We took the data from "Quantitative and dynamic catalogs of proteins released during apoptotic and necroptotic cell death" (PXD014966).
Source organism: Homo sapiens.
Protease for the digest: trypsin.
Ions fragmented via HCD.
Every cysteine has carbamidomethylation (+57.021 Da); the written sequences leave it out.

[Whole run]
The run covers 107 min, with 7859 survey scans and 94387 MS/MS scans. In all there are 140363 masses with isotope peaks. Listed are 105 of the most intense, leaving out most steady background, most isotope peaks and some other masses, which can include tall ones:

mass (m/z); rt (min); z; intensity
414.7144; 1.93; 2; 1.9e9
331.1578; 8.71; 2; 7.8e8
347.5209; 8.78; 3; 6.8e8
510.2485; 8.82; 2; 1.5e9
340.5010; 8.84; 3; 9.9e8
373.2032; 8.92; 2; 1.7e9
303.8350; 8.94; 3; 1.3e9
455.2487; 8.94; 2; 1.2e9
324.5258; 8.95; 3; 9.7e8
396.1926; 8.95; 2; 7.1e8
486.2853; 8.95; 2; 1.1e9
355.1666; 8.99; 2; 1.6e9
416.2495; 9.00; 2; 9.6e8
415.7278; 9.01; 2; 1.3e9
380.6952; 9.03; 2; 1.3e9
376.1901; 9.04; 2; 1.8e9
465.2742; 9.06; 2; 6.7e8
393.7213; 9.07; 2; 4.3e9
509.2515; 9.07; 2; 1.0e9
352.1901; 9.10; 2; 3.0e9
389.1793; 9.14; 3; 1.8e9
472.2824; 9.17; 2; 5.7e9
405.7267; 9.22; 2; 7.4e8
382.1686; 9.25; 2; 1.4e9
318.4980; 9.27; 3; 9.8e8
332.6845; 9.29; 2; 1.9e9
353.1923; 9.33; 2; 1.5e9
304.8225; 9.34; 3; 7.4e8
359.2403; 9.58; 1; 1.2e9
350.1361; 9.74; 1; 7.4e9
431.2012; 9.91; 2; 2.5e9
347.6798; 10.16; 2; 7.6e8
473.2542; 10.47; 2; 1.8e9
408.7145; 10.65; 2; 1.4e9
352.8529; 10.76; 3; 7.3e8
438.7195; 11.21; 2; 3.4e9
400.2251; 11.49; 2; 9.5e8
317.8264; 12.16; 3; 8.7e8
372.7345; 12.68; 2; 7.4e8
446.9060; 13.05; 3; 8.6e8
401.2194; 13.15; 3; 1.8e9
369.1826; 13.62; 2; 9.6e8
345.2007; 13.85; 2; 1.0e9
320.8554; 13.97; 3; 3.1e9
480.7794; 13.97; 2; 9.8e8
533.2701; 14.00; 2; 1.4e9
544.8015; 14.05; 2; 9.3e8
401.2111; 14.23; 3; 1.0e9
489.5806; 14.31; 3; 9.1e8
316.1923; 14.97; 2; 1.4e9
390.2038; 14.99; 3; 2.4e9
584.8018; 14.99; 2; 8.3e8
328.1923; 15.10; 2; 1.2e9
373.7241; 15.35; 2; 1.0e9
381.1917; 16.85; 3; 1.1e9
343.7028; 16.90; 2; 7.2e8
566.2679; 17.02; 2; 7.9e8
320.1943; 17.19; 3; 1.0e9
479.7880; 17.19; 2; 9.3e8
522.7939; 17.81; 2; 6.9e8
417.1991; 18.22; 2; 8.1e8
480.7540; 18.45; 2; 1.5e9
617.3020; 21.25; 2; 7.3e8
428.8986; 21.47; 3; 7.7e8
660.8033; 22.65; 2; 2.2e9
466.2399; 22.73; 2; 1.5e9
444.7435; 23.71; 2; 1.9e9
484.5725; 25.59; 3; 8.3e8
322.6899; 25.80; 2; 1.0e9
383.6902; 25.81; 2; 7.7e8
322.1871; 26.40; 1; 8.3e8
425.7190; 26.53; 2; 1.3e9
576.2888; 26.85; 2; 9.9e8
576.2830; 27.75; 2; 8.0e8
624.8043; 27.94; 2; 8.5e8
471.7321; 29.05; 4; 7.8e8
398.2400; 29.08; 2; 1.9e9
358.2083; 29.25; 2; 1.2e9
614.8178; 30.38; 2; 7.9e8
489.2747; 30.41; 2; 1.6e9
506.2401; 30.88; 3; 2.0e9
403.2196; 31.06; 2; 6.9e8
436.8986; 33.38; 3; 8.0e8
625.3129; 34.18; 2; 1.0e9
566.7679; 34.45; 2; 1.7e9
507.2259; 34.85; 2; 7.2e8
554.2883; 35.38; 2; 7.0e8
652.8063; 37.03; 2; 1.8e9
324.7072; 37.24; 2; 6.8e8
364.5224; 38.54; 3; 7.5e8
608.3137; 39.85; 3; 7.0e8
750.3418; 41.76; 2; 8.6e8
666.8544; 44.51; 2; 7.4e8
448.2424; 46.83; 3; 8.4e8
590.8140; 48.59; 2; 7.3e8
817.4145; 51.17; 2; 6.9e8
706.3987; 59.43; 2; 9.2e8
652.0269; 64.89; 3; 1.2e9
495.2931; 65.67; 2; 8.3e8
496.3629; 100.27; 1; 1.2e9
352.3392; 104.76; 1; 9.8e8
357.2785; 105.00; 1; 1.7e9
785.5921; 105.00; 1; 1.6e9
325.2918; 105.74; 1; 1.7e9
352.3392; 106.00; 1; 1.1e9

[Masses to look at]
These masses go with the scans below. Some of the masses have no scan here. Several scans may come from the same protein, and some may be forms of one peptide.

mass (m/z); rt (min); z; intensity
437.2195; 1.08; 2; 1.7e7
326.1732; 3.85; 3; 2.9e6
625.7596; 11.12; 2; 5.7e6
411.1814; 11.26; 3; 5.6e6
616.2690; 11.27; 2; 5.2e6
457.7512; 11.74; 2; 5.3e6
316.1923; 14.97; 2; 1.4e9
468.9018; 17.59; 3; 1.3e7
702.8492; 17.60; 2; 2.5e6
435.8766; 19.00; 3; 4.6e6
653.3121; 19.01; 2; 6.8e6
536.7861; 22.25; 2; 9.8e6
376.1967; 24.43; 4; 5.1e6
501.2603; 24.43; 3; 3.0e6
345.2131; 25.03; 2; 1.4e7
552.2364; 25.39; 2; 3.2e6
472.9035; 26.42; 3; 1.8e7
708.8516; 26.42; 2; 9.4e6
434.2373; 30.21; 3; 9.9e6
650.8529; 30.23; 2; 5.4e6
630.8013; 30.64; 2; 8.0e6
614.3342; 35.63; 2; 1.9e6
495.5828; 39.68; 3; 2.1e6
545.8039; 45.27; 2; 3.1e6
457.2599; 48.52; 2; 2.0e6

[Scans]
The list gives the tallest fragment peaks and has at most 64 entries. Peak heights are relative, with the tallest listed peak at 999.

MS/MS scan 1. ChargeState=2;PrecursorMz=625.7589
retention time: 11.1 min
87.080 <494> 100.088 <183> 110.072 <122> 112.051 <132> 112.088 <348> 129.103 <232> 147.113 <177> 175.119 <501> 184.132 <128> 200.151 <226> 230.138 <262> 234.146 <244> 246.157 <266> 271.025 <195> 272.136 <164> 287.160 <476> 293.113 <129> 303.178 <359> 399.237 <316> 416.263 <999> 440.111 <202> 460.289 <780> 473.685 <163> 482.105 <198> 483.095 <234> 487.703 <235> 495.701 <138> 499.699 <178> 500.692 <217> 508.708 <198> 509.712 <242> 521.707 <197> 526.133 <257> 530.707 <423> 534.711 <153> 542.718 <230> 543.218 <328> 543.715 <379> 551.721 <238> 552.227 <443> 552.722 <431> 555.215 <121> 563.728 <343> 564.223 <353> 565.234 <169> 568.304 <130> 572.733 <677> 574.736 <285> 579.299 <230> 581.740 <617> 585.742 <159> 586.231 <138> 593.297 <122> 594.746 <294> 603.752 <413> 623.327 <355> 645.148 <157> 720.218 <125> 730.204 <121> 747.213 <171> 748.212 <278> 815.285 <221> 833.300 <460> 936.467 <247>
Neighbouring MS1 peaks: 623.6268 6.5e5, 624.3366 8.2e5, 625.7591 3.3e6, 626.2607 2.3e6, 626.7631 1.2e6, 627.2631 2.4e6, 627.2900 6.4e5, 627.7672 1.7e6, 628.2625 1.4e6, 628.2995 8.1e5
Sequence: not identified

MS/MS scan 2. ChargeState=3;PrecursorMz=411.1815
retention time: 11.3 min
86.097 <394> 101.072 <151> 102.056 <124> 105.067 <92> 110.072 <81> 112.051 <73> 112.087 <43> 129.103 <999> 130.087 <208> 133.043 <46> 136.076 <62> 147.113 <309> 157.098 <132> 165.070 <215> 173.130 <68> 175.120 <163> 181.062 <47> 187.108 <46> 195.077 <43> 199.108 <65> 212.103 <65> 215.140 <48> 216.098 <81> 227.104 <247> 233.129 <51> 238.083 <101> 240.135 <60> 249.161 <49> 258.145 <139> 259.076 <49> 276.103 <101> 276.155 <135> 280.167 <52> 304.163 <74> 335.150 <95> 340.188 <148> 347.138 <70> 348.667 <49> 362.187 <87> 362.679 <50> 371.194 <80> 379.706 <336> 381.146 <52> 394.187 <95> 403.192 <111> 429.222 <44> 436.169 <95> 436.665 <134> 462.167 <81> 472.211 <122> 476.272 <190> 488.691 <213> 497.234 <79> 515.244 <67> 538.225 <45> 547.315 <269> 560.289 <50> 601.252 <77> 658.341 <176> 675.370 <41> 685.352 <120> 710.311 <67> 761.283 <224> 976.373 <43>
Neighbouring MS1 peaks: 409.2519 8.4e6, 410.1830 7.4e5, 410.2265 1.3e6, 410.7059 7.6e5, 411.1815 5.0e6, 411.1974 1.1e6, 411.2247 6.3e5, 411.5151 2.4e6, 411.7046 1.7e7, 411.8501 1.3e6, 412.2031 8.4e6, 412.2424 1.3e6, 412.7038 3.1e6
Sequence: GVVSQCEHCR
Confidence: 0.99
Assignments: {"imm. Q": 101.07, "imm. E": 102.06, "imm. H": 110.07, "imm. R-NH3": 112.09, "a2": 129.10, "imm. C(cam)": 133.04, "b2": 157.10, "y1": 175.12, "y2": 335.15, "y5^2": 381.15, "y6-H2O^2": 436.17, "y6-NH3^2": 436.67, "y3": 472.21, "y7^2": 488.69, "y8^2": 538.23, "y4": 601.25, "y5": 761.28, "y7": 976.37}

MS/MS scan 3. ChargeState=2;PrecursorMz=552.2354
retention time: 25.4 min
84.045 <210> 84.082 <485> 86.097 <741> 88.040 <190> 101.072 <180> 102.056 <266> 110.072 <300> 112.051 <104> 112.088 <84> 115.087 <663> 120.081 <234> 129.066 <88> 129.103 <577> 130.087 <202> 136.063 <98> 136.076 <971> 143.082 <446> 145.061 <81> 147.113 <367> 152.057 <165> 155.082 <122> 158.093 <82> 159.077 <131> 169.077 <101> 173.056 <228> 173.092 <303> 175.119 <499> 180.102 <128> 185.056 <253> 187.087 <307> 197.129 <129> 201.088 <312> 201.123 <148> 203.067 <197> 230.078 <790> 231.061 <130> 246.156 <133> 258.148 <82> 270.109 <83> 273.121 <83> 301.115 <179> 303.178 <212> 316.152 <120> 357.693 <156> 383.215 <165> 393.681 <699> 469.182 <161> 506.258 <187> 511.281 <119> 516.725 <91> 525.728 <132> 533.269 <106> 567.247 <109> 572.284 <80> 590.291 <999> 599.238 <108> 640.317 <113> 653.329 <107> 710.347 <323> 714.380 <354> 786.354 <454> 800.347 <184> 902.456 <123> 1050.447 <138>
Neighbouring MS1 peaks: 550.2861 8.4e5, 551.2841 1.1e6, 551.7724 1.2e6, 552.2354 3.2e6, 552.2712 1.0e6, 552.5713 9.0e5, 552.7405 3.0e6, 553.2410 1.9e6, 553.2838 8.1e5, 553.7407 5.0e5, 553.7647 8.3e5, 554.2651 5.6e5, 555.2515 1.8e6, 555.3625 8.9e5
Sequence: DDYGFSGSQK
Confidence: 0.99
Assignments: {"imm. Q-NH3": 84.05, "imm. K-NH3": 84.08, "a1": 88.04, "imm. Q": 101.07, "imm. F": 120.08, "y1-H2O": 129.10, "y1-NH3": 130.09, "imm. Y": 136.08, "y1": 147.11, "a2": 203.07, "b2": 231.06, "y2-NH3": 258.15, "y5": 506.26, "y6": 653.33, "y7": 710.35}

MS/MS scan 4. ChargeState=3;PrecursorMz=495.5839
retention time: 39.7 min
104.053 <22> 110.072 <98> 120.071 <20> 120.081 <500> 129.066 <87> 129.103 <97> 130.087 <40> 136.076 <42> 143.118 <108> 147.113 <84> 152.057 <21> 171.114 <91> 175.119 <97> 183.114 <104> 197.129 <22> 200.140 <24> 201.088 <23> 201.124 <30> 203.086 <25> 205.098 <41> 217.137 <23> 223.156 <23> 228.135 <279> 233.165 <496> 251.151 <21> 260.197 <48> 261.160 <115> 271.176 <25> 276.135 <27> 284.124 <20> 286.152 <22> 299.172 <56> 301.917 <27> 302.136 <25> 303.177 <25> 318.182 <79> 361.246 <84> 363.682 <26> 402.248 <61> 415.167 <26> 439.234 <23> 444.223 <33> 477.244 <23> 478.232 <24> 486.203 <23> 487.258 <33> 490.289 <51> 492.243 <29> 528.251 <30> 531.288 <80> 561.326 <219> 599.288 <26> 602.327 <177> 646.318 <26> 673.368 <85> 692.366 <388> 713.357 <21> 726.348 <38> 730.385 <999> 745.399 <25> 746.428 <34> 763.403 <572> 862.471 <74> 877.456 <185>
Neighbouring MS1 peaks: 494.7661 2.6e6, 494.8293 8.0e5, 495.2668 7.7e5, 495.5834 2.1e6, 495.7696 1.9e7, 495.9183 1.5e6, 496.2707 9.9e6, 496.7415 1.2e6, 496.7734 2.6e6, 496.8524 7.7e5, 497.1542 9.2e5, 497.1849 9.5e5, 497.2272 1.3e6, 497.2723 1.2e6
Sequence: (pyro)-QLFHHLPHETSR
Confidence: 0.90
Assignments: {"imm. H": 110.07, "imm. F": 120.08, "y1": 175.12, "a2": 197.13, "y6^2": 363.68, "y4": 492.24, "b5": 646.32, "y6": 726.35}

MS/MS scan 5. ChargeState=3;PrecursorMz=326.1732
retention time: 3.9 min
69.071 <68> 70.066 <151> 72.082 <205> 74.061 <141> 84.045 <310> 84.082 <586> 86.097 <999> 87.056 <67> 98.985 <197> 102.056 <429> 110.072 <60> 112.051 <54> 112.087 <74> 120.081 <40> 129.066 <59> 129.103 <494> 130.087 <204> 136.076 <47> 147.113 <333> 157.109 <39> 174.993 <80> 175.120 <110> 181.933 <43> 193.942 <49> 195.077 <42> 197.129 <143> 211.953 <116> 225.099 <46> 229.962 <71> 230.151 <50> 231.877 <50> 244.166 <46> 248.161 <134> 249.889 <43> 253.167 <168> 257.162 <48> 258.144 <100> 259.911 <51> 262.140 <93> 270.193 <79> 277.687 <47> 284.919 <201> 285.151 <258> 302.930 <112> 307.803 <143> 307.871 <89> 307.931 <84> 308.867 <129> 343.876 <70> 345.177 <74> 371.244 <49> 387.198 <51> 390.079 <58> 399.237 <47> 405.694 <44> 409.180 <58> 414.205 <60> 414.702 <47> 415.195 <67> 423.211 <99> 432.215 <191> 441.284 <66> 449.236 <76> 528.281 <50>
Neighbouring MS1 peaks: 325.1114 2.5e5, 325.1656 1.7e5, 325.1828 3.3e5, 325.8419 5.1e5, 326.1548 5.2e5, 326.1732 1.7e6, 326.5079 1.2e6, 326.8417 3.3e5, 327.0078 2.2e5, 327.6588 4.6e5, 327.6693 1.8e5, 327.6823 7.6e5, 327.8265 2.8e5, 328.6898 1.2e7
Sequence: IREESNTK
Confidence: 0.99
Assignments: {"y1^2": 74.06, "imm. E-H2O": 84.05, "imm. K-NH3": 84.08, "imm. L/I": 86.10, "imm. N": 87.06, "imm. E": 102.06, "imm. R-NH3": 112.09, "y1-H2O": 129.10, "y1-NH3": 130.09, "y1": 147.11, "y2-H2O": 230.15, "y2": 248.16, "b2-NH3": 253.17, "b2": 270.19, "y3-NH3": 345.18, "a3": 371.24, "b3": 399.24, "internal REE": 415.20, "y7-H2O^2": 423.21, "y7^2": 432.22, "y4": 449.24, "b4": 528.28}

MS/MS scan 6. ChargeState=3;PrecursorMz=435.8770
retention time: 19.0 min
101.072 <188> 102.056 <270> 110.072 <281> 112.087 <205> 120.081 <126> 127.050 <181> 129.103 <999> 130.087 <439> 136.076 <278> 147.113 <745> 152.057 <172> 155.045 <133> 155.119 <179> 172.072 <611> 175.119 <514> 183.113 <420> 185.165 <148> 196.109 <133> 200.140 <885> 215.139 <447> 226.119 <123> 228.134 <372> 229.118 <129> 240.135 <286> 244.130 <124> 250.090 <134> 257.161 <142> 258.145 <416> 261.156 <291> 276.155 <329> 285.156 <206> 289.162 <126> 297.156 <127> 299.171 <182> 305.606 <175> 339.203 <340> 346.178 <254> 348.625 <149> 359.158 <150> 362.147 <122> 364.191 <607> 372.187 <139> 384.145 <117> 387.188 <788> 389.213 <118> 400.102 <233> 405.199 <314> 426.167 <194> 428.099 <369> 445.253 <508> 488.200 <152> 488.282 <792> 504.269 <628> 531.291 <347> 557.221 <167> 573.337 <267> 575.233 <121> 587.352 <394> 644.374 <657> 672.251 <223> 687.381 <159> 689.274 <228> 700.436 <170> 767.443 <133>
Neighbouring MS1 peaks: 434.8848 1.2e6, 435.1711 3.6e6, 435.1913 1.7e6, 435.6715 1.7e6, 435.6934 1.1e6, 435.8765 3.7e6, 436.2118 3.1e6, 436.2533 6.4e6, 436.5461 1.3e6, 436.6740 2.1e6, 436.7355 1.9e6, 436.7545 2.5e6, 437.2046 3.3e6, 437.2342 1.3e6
Sequence: KDDESNLVEEK
Confidence: 0.99
Assignments: {"imm. E": 102.06, "y1-H2O": 129.10, "y1-NH3": 130.09, "y1": 147.11, "b2-H2O": 226.12, "b2": 244.13, "y2-H2O": 258.15, "y2": 276.16, "b3": 359.16, "y3-H2O": 387.19, "y3": 405.20, "b4": 488.20, "y4": 504.27, "b5-H2O": 557.22, "b5": 575.23, "b6-NH3": 672.25, "b6": 689.27}

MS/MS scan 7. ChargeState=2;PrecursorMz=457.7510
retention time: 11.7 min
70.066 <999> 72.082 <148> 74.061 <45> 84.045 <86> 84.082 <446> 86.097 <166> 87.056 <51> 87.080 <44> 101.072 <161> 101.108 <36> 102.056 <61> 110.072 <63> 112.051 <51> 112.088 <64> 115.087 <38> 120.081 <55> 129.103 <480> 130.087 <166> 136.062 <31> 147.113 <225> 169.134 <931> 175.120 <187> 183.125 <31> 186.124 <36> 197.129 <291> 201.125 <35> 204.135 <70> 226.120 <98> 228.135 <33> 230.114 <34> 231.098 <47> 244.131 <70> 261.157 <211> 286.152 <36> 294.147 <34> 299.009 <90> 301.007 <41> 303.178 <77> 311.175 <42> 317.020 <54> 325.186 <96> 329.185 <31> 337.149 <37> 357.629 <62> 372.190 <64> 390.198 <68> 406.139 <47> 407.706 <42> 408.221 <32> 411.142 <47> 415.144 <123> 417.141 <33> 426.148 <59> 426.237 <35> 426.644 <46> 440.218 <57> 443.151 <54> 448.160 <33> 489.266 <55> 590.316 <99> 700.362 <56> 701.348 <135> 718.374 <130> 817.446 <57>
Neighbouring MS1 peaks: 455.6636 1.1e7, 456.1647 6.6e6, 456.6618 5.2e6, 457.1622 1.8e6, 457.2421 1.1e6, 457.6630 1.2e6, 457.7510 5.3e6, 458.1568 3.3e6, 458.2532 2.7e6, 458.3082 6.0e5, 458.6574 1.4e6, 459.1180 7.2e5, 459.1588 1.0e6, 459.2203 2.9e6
Sequence: PVQTVENK
Confidence: 0.99
Assignments: {"imm. P": 70.07, "imm. V": 72.08, "imm. T": 74.06, "imm. E-H2O": 84.05, "imm. K-NH3": 84.08, "imm. N": 87.06, "imm. Q": 101.07, "imm. K": 101.11, "imm. E": 102.06, "y1-H2O": 129.10, "y1-NH3": 130.09, "y1": 147.11, "a2": 169.13, "b2": 197.13, "internal TV": 201.13, "internal VQ": 228.14, "internal QT": 230.11, "y2-NH3": 244.13, "y2": 261.16, "internal VQT-H2O": 311.18, "b3": 325.19, "internal VQT": 329.19, "y3-H2O": 372.19, "y3": 390.20, "b4-H2O": 408.22, "b4": 426.24, "y4": 489.27, "y5": 590.32, "y6-H2O": 700.36, "y6-NH3": 701.35, "y6": 718.37, "y7": 817.45}

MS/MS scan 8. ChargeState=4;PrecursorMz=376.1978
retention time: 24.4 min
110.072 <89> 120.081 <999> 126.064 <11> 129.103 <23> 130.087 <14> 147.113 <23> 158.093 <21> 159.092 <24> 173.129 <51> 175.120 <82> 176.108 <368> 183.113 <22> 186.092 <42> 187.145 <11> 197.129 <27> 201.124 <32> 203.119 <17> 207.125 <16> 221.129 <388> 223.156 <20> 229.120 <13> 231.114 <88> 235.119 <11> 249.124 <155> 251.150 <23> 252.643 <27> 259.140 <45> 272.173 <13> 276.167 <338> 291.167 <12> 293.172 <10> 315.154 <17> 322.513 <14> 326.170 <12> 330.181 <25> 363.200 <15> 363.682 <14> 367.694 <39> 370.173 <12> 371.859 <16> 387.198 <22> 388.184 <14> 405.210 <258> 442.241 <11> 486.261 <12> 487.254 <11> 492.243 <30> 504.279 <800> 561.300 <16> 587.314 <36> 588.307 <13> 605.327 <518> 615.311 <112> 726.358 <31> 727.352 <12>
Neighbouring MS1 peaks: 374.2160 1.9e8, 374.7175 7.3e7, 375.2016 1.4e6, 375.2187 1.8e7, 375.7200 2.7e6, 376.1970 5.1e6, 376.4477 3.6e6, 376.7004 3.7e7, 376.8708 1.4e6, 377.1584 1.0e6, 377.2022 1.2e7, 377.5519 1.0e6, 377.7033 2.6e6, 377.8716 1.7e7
Against scan 4, this peptide measures about 17.03 Da heavier. Recurring here: that scan's y1, y4, y6 and y6^2.
Sequence: QLFHHLPHETSR
Confidence: 0.98
Assignments: {"imm. H": 110.07, "imm. F": 120.08, "y1-NH3": 158.09, "y1": 175.12, "y5^2": 315.15, "y8^3": 326.17, "y3": 363.20, "y6^2": 363.68, "y9^3": 371.86, "y4": 492.24, "y6": 726.36}

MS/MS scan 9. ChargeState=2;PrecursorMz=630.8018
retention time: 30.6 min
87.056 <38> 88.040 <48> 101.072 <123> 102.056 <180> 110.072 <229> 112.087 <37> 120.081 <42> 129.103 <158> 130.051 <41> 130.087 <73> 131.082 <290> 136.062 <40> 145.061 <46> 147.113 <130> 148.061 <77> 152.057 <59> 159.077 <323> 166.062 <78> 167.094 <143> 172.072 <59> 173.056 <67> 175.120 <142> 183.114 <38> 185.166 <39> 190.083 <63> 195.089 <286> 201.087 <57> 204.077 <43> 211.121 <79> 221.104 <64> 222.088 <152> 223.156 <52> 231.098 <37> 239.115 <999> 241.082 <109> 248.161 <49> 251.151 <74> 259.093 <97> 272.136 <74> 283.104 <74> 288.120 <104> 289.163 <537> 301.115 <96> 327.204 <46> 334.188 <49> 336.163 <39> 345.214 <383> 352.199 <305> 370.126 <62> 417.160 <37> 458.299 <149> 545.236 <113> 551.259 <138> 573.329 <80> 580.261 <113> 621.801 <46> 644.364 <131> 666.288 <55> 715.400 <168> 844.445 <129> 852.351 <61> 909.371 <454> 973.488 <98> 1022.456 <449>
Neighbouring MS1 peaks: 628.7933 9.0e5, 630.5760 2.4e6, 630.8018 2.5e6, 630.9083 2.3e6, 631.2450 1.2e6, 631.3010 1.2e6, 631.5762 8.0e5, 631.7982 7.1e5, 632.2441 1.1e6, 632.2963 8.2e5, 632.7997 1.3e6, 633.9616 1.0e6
Sequence: SAEEEAADLPTK
Confidence: 0.99
Assignments: {"imm. D": 88.04, "imm. E": 102.06, "y1-H2O": 129.10, "y1-NH3": 130.09, "a2": 131.08, "y1": 147.11, "b2": 159.08, "y2": 248.16, "b3": 288.12, "y3-H2O": 327.20, "y3": 345.21, "b4": 417.16, "y4": 458.30, "y5": 573.33, "precursor-H2O^2": 621.80, "y6": 644.36, "y7": 715.40, "y8": 844.45, "y9": 973.49}

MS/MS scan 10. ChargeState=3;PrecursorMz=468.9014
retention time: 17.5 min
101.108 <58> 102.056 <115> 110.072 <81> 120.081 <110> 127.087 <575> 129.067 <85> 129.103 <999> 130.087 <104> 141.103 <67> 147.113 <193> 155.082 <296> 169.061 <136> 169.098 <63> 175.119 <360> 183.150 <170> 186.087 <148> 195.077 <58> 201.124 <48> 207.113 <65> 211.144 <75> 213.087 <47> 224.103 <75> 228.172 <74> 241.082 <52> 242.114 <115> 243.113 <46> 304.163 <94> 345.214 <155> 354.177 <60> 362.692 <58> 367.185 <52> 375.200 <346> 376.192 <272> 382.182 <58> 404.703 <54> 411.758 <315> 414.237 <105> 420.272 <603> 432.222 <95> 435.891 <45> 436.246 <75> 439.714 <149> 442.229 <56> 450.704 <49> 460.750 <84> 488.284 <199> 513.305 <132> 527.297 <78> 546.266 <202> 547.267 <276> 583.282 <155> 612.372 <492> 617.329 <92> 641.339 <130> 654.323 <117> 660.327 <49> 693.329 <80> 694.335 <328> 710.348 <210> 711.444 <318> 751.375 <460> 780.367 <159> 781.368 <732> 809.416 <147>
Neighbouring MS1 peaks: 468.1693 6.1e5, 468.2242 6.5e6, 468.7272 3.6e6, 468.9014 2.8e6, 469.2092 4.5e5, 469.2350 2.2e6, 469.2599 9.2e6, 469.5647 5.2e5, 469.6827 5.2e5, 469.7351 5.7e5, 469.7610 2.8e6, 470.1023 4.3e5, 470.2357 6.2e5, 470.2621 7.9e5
Sequence: LRQENM(ox)ELAER
Confidence: 0.99
Assignments: {"imm. E": 102.06, "b2-NH3^2": 127.09, "y1": 175.12, "y2": 304.16, "y3": 375.20, "y4": 488.28, "b4": 527.30, "y5": 617.33, "b5": 641.34}
Looks chimeric with: GPSFNQER/2 at m/z 467.72, with b2 155.08, b3 242.11, y3 432.22, y4 546.27, y5 693.33, y6 780.37

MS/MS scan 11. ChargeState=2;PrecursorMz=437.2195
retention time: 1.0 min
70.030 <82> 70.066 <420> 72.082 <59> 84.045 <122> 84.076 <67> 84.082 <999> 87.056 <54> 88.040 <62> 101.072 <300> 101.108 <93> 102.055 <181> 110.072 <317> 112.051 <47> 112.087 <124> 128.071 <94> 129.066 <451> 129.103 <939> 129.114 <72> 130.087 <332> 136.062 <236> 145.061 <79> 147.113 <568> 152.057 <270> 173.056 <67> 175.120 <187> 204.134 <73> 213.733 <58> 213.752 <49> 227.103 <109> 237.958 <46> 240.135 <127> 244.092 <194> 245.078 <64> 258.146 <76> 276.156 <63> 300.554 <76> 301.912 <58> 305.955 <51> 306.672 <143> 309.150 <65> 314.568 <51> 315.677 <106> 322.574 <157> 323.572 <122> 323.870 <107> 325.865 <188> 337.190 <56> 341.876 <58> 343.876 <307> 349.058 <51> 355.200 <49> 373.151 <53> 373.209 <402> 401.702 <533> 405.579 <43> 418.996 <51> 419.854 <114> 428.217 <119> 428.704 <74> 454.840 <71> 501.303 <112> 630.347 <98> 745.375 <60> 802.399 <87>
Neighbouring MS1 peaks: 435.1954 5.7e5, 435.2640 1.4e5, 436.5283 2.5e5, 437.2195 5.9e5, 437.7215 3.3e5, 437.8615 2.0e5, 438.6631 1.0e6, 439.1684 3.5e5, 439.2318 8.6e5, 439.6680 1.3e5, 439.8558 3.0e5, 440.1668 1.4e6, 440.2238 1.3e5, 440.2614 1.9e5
Sequence: AGDEKPEK
Confidence: 0.99
Assignments: {"imm. P": 70.07, "imm. E-H2O": 84.05, "imm. K-NH3": 84.08, "imm. D": 88.04, "a2": 101.07, "imm. K": 101.11, "imm. E": 102.06, "b2": 129.07, "y1-H2O": 129.10, "y1-NH3": 130.09, "y1": 147.11, "b3": 244.09, "y2-H2O": 258.15, "y2": 276.16, "y5-H2O^2": 306.67, "y5^2": 315.68, "y3-H2O": 355.20, "y3": 373.21, "y7^2": 401.70, "precursor-H2O^2": 428.22, "precursor-NH3^2": 428.70, "y4": 501.30, "y5": 630.35, "y6": 745.38, "y7": 802.40}

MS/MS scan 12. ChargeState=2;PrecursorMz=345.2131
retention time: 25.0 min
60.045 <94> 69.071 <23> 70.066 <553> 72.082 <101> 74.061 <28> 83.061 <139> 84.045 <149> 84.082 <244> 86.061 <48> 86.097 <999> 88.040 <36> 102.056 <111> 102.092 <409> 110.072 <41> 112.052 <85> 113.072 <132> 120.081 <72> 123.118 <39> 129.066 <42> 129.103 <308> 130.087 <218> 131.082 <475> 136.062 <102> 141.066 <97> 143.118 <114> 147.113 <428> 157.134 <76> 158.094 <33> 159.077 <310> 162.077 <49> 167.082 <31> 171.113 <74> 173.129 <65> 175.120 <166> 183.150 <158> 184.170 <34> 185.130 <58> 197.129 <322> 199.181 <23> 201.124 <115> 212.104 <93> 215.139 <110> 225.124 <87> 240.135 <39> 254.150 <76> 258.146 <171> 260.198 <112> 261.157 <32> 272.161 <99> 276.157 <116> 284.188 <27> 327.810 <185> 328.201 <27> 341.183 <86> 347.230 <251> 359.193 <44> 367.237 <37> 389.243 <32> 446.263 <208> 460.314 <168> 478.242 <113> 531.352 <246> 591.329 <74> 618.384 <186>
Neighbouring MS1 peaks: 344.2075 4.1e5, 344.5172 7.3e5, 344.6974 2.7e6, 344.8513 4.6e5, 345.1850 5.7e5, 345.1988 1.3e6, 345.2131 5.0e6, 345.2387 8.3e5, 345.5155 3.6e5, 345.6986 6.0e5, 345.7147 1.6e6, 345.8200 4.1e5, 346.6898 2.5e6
Sequence: ASAISIK
Confidence: 0.99
Assignments: {"imm. S": 60.05, "imm. K-NH3": 84.08, "imm. L/I": 86.10, "y1-H2O": 129.10, "y1-NH3": 130.09, "a2": 131.08, "b2-H2O": 141.07, "y1": 147.11, "b2": 159.08, "b3-H2O": 212.10, "internal SAI-H2O": 254.15, "y2": 260.20, "internal SAI": 272.16, "y3": 347.23, "internal SAIS": 359.19, "y4": 460.31, "y5": 531.35, "y6": 618.38}

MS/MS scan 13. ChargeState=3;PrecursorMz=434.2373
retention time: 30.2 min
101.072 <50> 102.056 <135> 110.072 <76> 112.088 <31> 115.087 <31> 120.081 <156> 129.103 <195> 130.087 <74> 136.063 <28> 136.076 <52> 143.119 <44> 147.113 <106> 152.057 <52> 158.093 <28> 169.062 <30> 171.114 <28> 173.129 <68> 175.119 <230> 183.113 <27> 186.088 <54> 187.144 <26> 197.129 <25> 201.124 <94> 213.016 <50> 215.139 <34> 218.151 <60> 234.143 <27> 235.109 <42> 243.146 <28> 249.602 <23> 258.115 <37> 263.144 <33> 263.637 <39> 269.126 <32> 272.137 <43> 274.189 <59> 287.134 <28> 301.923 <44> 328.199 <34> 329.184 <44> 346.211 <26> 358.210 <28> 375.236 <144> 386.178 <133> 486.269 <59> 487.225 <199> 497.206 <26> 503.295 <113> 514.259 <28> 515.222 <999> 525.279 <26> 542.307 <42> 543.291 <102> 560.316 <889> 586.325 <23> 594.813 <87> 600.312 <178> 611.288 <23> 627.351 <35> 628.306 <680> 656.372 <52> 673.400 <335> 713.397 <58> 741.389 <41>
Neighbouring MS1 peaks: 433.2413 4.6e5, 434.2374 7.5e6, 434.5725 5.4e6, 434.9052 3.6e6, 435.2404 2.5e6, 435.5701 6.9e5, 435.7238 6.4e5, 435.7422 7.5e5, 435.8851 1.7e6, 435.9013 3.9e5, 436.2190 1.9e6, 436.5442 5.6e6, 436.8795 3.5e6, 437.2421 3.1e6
Sequence: RDNELIGQTVR
Confidence: 0.99
Assignments: {"imm. Q": 101.07, "imm. E": 102.06, "imm. R-NH3": 112.09, "internal IG-CO": 143.12, "y1-NH3": 158.09, "internal IG": 171.11, "internal TV-CO": 173.13, "y1": 175.12, "internal TV-H2O": 183.11, "internal GQ": 186.09, "internal TV": 201.12, "y4-H2O^2": 243.15, "b4-NH3^2": 249.60, "b4^2": 258.12, "internal GQT-H2O": 269.13, "b2": 272.14, "y2": 274.19, "internal GQT": 287.13, "y6-H2O^2": 328.20, "internal QTV": 329.18, "y3-NH3": 358.21, "y3": 375.24, "b3": 386.18, "y4-NH3": 486.27, "a4": 487.23, "b4-H2O": 497.21, "y4": 503.30, "b9^2": 514.26, "b4": 515.22, "y5-H2O": 542.31, "y5-NH3": 543.29, "y5": 560.32, "a5": 600.31, "b5": 628.31, "y6-NH3": 656.37, "y6": 673.40, "a6": 713.40, "b6": 741.39}

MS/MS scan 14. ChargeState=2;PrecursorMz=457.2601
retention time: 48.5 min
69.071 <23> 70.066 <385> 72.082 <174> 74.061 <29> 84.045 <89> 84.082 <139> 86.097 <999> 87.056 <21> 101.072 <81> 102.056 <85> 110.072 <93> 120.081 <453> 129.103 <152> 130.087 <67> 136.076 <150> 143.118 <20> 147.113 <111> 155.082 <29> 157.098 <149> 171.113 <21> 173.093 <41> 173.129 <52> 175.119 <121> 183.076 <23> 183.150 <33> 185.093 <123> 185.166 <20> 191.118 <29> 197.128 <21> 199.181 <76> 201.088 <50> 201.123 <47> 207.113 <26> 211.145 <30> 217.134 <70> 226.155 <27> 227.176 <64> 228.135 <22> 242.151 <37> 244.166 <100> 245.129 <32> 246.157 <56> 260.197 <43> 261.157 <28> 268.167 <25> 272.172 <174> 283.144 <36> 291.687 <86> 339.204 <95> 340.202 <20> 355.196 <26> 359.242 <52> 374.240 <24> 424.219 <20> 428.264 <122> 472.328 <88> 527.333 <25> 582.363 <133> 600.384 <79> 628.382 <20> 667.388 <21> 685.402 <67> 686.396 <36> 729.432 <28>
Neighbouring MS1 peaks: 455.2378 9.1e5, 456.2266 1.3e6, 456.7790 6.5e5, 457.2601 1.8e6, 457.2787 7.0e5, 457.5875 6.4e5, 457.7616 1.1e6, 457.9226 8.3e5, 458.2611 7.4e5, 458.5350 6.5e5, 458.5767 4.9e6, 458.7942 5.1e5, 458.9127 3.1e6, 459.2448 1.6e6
Sequence: SPFPLQPK
Confidence: 0.95
Assignments: {"imm. P": 70.07, "imm. Q-NH3": 84.05, "imm. K-NH3": 84.08, "imm. L/I": 86.10, "imm. Q": 101.07, "imm. F": 120.08, "y1-H2O": 129.10, "y1-NH3": 130.09, "y1": 147.11, "a2": 157.10, "internal PL-CO": 183.15, "b2": 185.09, "internal PL": 211.15, "internal PF-CO": 217.13, "y2-H2O": 226.16, "internal LQ": 242.15, "y2": 244.17, "internal PF": 245.13, "y5^2": 291.69, "internal PLQ": 339.20, "y3-NH3": 355.20, "y5": 582.36, "y6": 729.43}

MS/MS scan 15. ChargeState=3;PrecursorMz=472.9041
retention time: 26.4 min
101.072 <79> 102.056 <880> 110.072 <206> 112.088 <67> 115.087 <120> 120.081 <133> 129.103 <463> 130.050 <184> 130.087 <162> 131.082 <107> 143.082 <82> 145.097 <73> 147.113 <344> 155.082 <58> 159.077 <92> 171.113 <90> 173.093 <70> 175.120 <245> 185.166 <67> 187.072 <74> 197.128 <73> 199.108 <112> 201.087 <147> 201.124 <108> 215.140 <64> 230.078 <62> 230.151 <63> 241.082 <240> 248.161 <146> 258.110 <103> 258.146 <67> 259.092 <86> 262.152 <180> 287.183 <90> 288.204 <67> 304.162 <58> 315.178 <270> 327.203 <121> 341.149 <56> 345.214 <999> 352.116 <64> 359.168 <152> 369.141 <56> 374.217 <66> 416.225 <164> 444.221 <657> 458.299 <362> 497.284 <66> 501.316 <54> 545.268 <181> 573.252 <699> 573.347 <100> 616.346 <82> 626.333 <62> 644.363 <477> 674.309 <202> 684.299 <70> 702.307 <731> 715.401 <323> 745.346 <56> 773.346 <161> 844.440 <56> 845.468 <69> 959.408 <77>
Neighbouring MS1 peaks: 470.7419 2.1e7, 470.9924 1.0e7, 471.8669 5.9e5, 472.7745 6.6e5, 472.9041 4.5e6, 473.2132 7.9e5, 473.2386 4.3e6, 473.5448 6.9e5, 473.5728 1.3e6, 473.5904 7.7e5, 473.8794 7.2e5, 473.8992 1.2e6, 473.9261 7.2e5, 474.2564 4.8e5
Against scan 9, this peptide measures about 156.10 Da heavier. The peaks in common include that scan's y1, y2, y3, y4, y6, y7 and y8. Shifted by that mass: that scan's b2 to 315.18 (b3 here), b3 to 444.22 (b4 here).
Sequence: RSAEEEAADLPTK
Confidence: 0.99
Assignments: {"imm. E": 102.06, "imm. R-NH3": 112.09, "internal AA-CO": 115.09, "y1-H2O": 129.10, "y1-NH3": 130.09, "internal SA-CO": 131.08, "internal AA": 143.08, "y1": 147.11, "internal SA": 159.08, "internal PT-CO": 171.11, "internal AE-CO": 173.09, "internal AD": 187.07, "internal PT": 199.11, "internal AE": 201.09, "y2-H2O": 230.15, "internal EE-H2O": 241.08, "y2": 248.16, "internal AAD": 258.11, "internal EE": 259.09, "a3": 287.18, "b3": 315.18, "y3-H2O": 327.20, "y3": 345.21, "a4": 416.23, "b4": 444.22, "y4": 458.30, "y6": 644.36, "a6": 674.31, "b6-H2O": 684.30, "b6": 702.31, "y7": 715.40, "a7": 745.35, "b7": 773.35, "y8": 844.44, "b9": 959.41}

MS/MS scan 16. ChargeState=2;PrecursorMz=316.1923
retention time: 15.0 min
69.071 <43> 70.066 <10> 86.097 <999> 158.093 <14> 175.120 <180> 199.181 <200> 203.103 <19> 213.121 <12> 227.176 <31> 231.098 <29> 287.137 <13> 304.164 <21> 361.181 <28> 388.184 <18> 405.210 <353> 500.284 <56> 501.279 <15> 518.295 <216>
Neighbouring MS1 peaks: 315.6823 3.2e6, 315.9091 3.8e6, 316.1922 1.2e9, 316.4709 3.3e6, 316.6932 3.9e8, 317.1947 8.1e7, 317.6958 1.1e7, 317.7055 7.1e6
Sequence: unknown

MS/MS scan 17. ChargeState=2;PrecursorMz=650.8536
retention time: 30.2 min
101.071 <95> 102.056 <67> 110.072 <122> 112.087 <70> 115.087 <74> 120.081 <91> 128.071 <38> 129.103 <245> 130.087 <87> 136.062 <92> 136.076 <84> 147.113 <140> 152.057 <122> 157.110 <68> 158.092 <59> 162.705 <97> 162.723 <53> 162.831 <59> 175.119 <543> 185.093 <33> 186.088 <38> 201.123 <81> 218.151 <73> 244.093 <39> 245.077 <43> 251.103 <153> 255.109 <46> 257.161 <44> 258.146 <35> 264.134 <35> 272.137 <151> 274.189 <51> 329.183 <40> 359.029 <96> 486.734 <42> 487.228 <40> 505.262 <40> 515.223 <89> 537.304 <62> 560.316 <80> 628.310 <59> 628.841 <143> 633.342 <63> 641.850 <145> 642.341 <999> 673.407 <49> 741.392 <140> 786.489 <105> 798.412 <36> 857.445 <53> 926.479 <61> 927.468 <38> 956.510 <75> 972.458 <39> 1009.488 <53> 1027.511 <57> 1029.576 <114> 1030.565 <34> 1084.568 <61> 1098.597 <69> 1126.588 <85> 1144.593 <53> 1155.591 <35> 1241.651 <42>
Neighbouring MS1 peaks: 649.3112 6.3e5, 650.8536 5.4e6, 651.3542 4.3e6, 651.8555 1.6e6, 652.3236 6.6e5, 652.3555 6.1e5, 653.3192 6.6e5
Same neutral mass as scan 13, at another charge and at about the same time. Shared peaks include that scan's b2, b4, b5, b6, y1, y2, y5 and y6.
Sequence: RDNELIGQTVR
Confidence: 0.99
Assignments: {"imm. Q": 101.07, "imm. E": 102.06, "imm. R-NH3": 112.09, "y1-H2O": 157.11, "y1-NH3": 158.09, "y1": 175.12, "internal GQ": 186.09, "internal TV": 201.12, "internal NE": 244.09, "b2-NH3": 255.11, "y2-NH3": 257.16, "b2": 272.14, "y2": 274.19, "internal QTV": 329.18, "a4": 487.23, "b9-H2O^2": 505.26, "b4": 515.22, "y5": 560.32, "b5": 628.31, "precursor-H2O^2": 641.85, "precursor-NH3^2": 642.34, "y6": 673.41, "b6": 741.39, "y7": 786.49, "b7": 798.41, "b8": 926.48, "b9": 1027.51, "y9": 1029.58, "a10": 1098.60, "b10": 1126.59, "y10": 1144.59}

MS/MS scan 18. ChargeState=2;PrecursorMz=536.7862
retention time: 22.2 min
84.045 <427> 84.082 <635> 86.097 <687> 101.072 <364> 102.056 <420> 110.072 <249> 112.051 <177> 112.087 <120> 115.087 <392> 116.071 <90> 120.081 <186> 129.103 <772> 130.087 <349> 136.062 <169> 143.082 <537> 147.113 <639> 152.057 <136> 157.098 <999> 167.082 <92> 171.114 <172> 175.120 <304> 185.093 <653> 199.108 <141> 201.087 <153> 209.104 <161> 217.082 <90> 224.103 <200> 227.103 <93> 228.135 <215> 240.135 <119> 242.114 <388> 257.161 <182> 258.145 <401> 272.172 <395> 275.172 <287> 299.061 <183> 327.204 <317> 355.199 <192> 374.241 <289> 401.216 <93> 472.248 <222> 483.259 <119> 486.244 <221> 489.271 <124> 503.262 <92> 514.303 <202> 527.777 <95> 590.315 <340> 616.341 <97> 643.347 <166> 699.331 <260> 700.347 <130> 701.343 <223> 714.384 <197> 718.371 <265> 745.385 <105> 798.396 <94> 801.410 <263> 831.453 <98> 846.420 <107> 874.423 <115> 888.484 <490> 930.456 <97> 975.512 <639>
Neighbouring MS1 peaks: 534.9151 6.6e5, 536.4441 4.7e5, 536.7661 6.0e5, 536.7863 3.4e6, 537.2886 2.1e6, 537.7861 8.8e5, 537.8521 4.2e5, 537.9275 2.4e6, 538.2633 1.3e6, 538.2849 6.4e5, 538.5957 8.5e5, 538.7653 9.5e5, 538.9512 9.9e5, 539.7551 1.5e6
Sequence: PSGLQTDVQK
Confidence: 0.99
Assignments: {"imm. Q-NH3": 84.05, "imm. K-NH3": 84.08, "imm. L/I": 86.10, "imm. Q": 101.07, "y1-H2O": 129.10, "y1-NH3": 130.09, "y1": 147.11, "a2": 157.10, "b2-H2O": 167.08, "internal GL": 171.11, "b2": 185.09, "internal TD": 217.08, "b3-H2O": 224.10, "internal VQ": 228.14, "b3": 242.11, "y2-H2O": 257.16, "y2-NH3": 258.15, "y2": 275.17, "a4": 327.20, "b4": 355.20, "y3": 374.24, "b5": 483.26, "y4": 489.27, "precursor-H2O^2": 527.78, "y5": 590.32, "b7": 699.33, "y6-NH3": 701.34, "y6": 718.37, "b8": 798.40, "y7": 831.45, "y8": 888.48, "y9": 975.51}

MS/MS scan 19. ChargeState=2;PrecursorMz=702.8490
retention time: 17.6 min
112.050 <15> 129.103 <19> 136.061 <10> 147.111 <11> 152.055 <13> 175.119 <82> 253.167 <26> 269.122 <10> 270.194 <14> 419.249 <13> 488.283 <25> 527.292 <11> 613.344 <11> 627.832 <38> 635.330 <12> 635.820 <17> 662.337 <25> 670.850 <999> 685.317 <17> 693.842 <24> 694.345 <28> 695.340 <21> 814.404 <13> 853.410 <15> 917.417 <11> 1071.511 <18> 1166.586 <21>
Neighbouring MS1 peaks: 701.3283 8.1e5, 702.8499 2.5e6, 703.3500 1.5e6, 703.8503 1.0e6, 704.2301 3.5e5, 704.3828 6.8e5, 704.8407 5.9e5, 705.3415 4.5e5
The same neutral mass as scan 10, at another charge and at about the same time. The peaks in common include that scan's b4, y1 and y4.
Sequence: LRQENM(ox)ELAER
Confidence: 0.90
Assignments: {"y1": 175.12, "b2-NH3": 253.17, "b2": 270.19, "y4": 488.28, "b4": 527.29, "precursor-CH4SO^2": 670.85, "precursor-H2O^2": 693.84, "precursor-NH3^2": 694.35, "y7-CH4SO": 814.40, "b7": 917.42, "y9-CH4SO": 1071.51, "b10-CH4SO": 1166.59}

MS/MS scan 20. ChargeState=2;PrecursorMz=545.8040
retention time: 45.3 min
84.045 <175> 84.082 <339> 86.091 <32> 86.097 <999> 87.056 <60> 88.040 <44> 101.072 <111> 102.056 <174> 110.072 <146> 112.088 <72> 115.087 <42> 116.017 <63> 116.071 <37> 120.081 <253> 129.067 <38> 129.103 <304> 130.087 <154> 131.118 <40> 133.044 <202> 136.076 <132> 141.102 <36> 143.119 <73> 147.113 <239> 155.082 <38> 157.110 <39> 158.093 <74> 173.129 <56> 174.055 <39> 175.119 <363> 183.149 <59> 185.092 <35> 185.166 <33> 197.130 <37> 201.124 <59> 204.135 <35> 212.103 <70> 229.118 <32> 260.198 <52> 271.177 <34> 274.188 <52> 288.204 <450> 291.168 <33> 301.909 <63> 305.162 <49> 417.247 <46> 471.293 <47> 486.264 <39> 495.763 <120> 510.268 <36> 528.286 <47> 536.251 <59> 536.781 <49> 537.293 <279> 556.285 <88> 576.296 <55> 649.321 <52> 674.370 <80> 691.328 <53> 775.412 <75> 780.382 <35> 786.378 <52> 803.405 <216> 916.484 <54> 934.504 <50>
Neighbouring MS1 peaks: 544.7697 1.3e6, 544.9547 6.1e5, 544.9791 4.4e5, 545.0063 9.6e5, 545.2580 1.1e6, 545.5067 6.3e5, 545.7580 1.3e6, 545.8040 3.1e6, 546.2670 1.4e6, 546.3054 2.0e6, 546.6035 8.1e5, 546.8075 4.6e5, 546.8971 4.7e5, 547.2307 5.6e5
Sequence: RFQLEELR
Confidence: 0.95
Assignments: {"imm. E-H2O": 84.05, "imm. L/I": 86.10, "imm. Q": 101.07, "imm. E": 102.06, "imm. R-NH3": 112.09, "imm. F": 120.08, "y1-H2O": 157.11, "y1-NH3": 158.09, "y1": 175.12, "y2-NH3": 271.18, "y2": 288.20, "y3": 417.25, "b4-NH3": 528.29, "precursor-NH3^2": 537.29, "b5": 674.37, "a6": 775.41, "b6-NH3": 786.38, "b6": 803.41, "b7": 916.48, "y7": 934.50}

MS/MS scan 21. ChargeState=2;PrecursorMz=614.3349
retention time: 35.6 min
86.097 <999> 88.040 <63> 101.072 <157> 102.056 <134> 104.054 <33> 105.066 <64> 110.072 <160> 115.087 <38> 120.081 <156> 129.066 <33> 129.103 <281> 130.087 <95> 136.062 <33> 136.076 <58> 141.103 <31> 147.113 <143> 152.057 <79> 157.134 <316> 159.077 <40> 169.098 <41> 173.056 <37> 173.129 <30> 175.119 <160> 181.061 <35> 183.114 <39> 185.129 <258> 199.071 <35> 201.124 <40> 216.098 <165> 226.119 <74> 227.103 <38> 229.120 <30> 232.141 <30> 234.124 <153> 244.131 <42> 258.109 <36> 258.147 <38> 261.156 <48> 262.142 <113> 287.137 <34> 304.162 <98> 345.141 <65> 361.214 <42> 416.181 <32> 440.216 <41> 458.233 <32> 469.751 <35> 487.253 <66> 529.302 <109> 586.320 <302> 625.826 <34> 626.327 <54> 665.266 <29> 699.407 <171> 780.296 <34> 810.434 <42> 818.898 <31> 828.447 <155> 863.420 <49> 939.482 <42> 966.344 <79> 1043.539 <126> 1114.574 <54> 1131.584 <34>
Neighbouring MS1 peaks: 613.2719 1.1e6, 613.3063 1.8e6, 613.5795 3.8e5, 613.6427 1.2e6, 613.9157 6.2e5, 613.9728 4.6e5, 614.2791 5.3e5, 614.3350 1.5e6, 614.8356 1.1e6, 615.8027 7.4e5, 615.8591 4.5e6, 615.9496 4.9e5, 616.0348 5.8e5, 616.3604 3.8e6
Sequence: IASQELGPAVDK
Confidence: 0.99
Assignments: {"imm. L/I": 86.10, "imm. D": 88.04, "imm. Q": 101.07, "imm. E": 102.06, "y1-H2O": 129.10, "y1-NH3": 130.09, "internal PA-CO": 141.10, "y1": 147.11, "a2": 157.13, "internal AS": 159.08, "internal PA": 169.10, "b2": 185.13, "internal SQ": 216.10, "internal GPA": 226.12, "y2-H2O": 244.13, "internal QE": 258.11, "y2": 262.14, "internal ASQ": 287.14, "internal SQE": 345.14, "y3": 361.21, "internal ASQE": 416.18, "y9-H2O^2": 469.75, "y5": 529.30, "y6": 586.32, "y7": 699.41, "y8-H2O": 810.43, "y8": 828.45, "y9-NH3": 939.48, "y10": 1043.54, "y11": 1114.57}

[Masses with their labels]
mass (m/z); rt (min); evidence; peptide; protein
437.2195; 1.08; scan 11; AGDEKPEK; PCNP
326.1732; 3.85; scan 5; IREESNTK; HDLBP
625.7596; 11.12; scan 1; unassigned; -
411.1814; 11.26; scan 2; GVVSQCEHCR; ZMYM3
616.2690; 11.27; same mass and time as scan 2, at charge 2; GVVSQCEHCR; ZMYM3
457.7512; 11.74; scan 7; PVQTVENK; CPD
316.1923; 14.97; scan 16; unassigned; -
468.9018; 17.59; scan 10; LRQENM(ox)ELAER; TXLNA
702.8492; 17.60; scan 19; LRQENM(ox)ELAER; TXLNA
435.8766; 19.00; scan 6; KDDESNLVEEK; KLC1
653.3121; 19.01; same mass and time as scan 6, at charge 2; KDDESNLVEEK; KLC1
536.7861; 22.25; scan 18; PSGLQTDVQK; INTS14
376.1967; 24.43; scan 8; QLFHHLPHETSR; RANBP2
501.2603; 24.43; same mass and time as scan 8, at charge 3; QLFHHLPHETSR; RANBP2
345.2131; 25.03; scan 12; ASAISIK; PCNP
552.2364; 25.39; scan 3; DDYGFSGSQK; WNK1
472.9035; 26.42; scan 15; RSAEEEAADLPTK; PCNP
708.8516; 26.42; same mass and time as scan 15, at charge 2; RSAEEEAADLPTK; PCNP
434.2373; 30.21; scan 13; RDNELIGQTVR; SUPT5H
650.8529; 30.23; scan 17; RDNELIGQTVR; SUPT5H
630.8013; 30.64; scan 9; SAEEEAADLPTK; PCNP
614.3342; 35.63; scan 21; IASQELGPAVDK; BICD2
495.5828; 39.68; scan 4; (pyro)-QLFHHLPHETSR; RANBP2
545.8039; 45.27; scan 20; RFQLEELR; ATXN2L
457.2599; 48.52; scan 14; SPFPLQPK; INTS14

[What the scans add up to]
- Scans 9, 11, 12 and 15: 4 peptides of PEST proteolytic signal-containing nuclear protein (PCNP, Q8WW12). These scans cover residues 6-13, 52-64 and 83-89 of its 178 residues.
- Scans 14 and 18: 2 peptides of Integrator complex subunit 14 (INTS14, Q96SY0). These scans cover residues 387-394 and 409-418 of its 518 residues.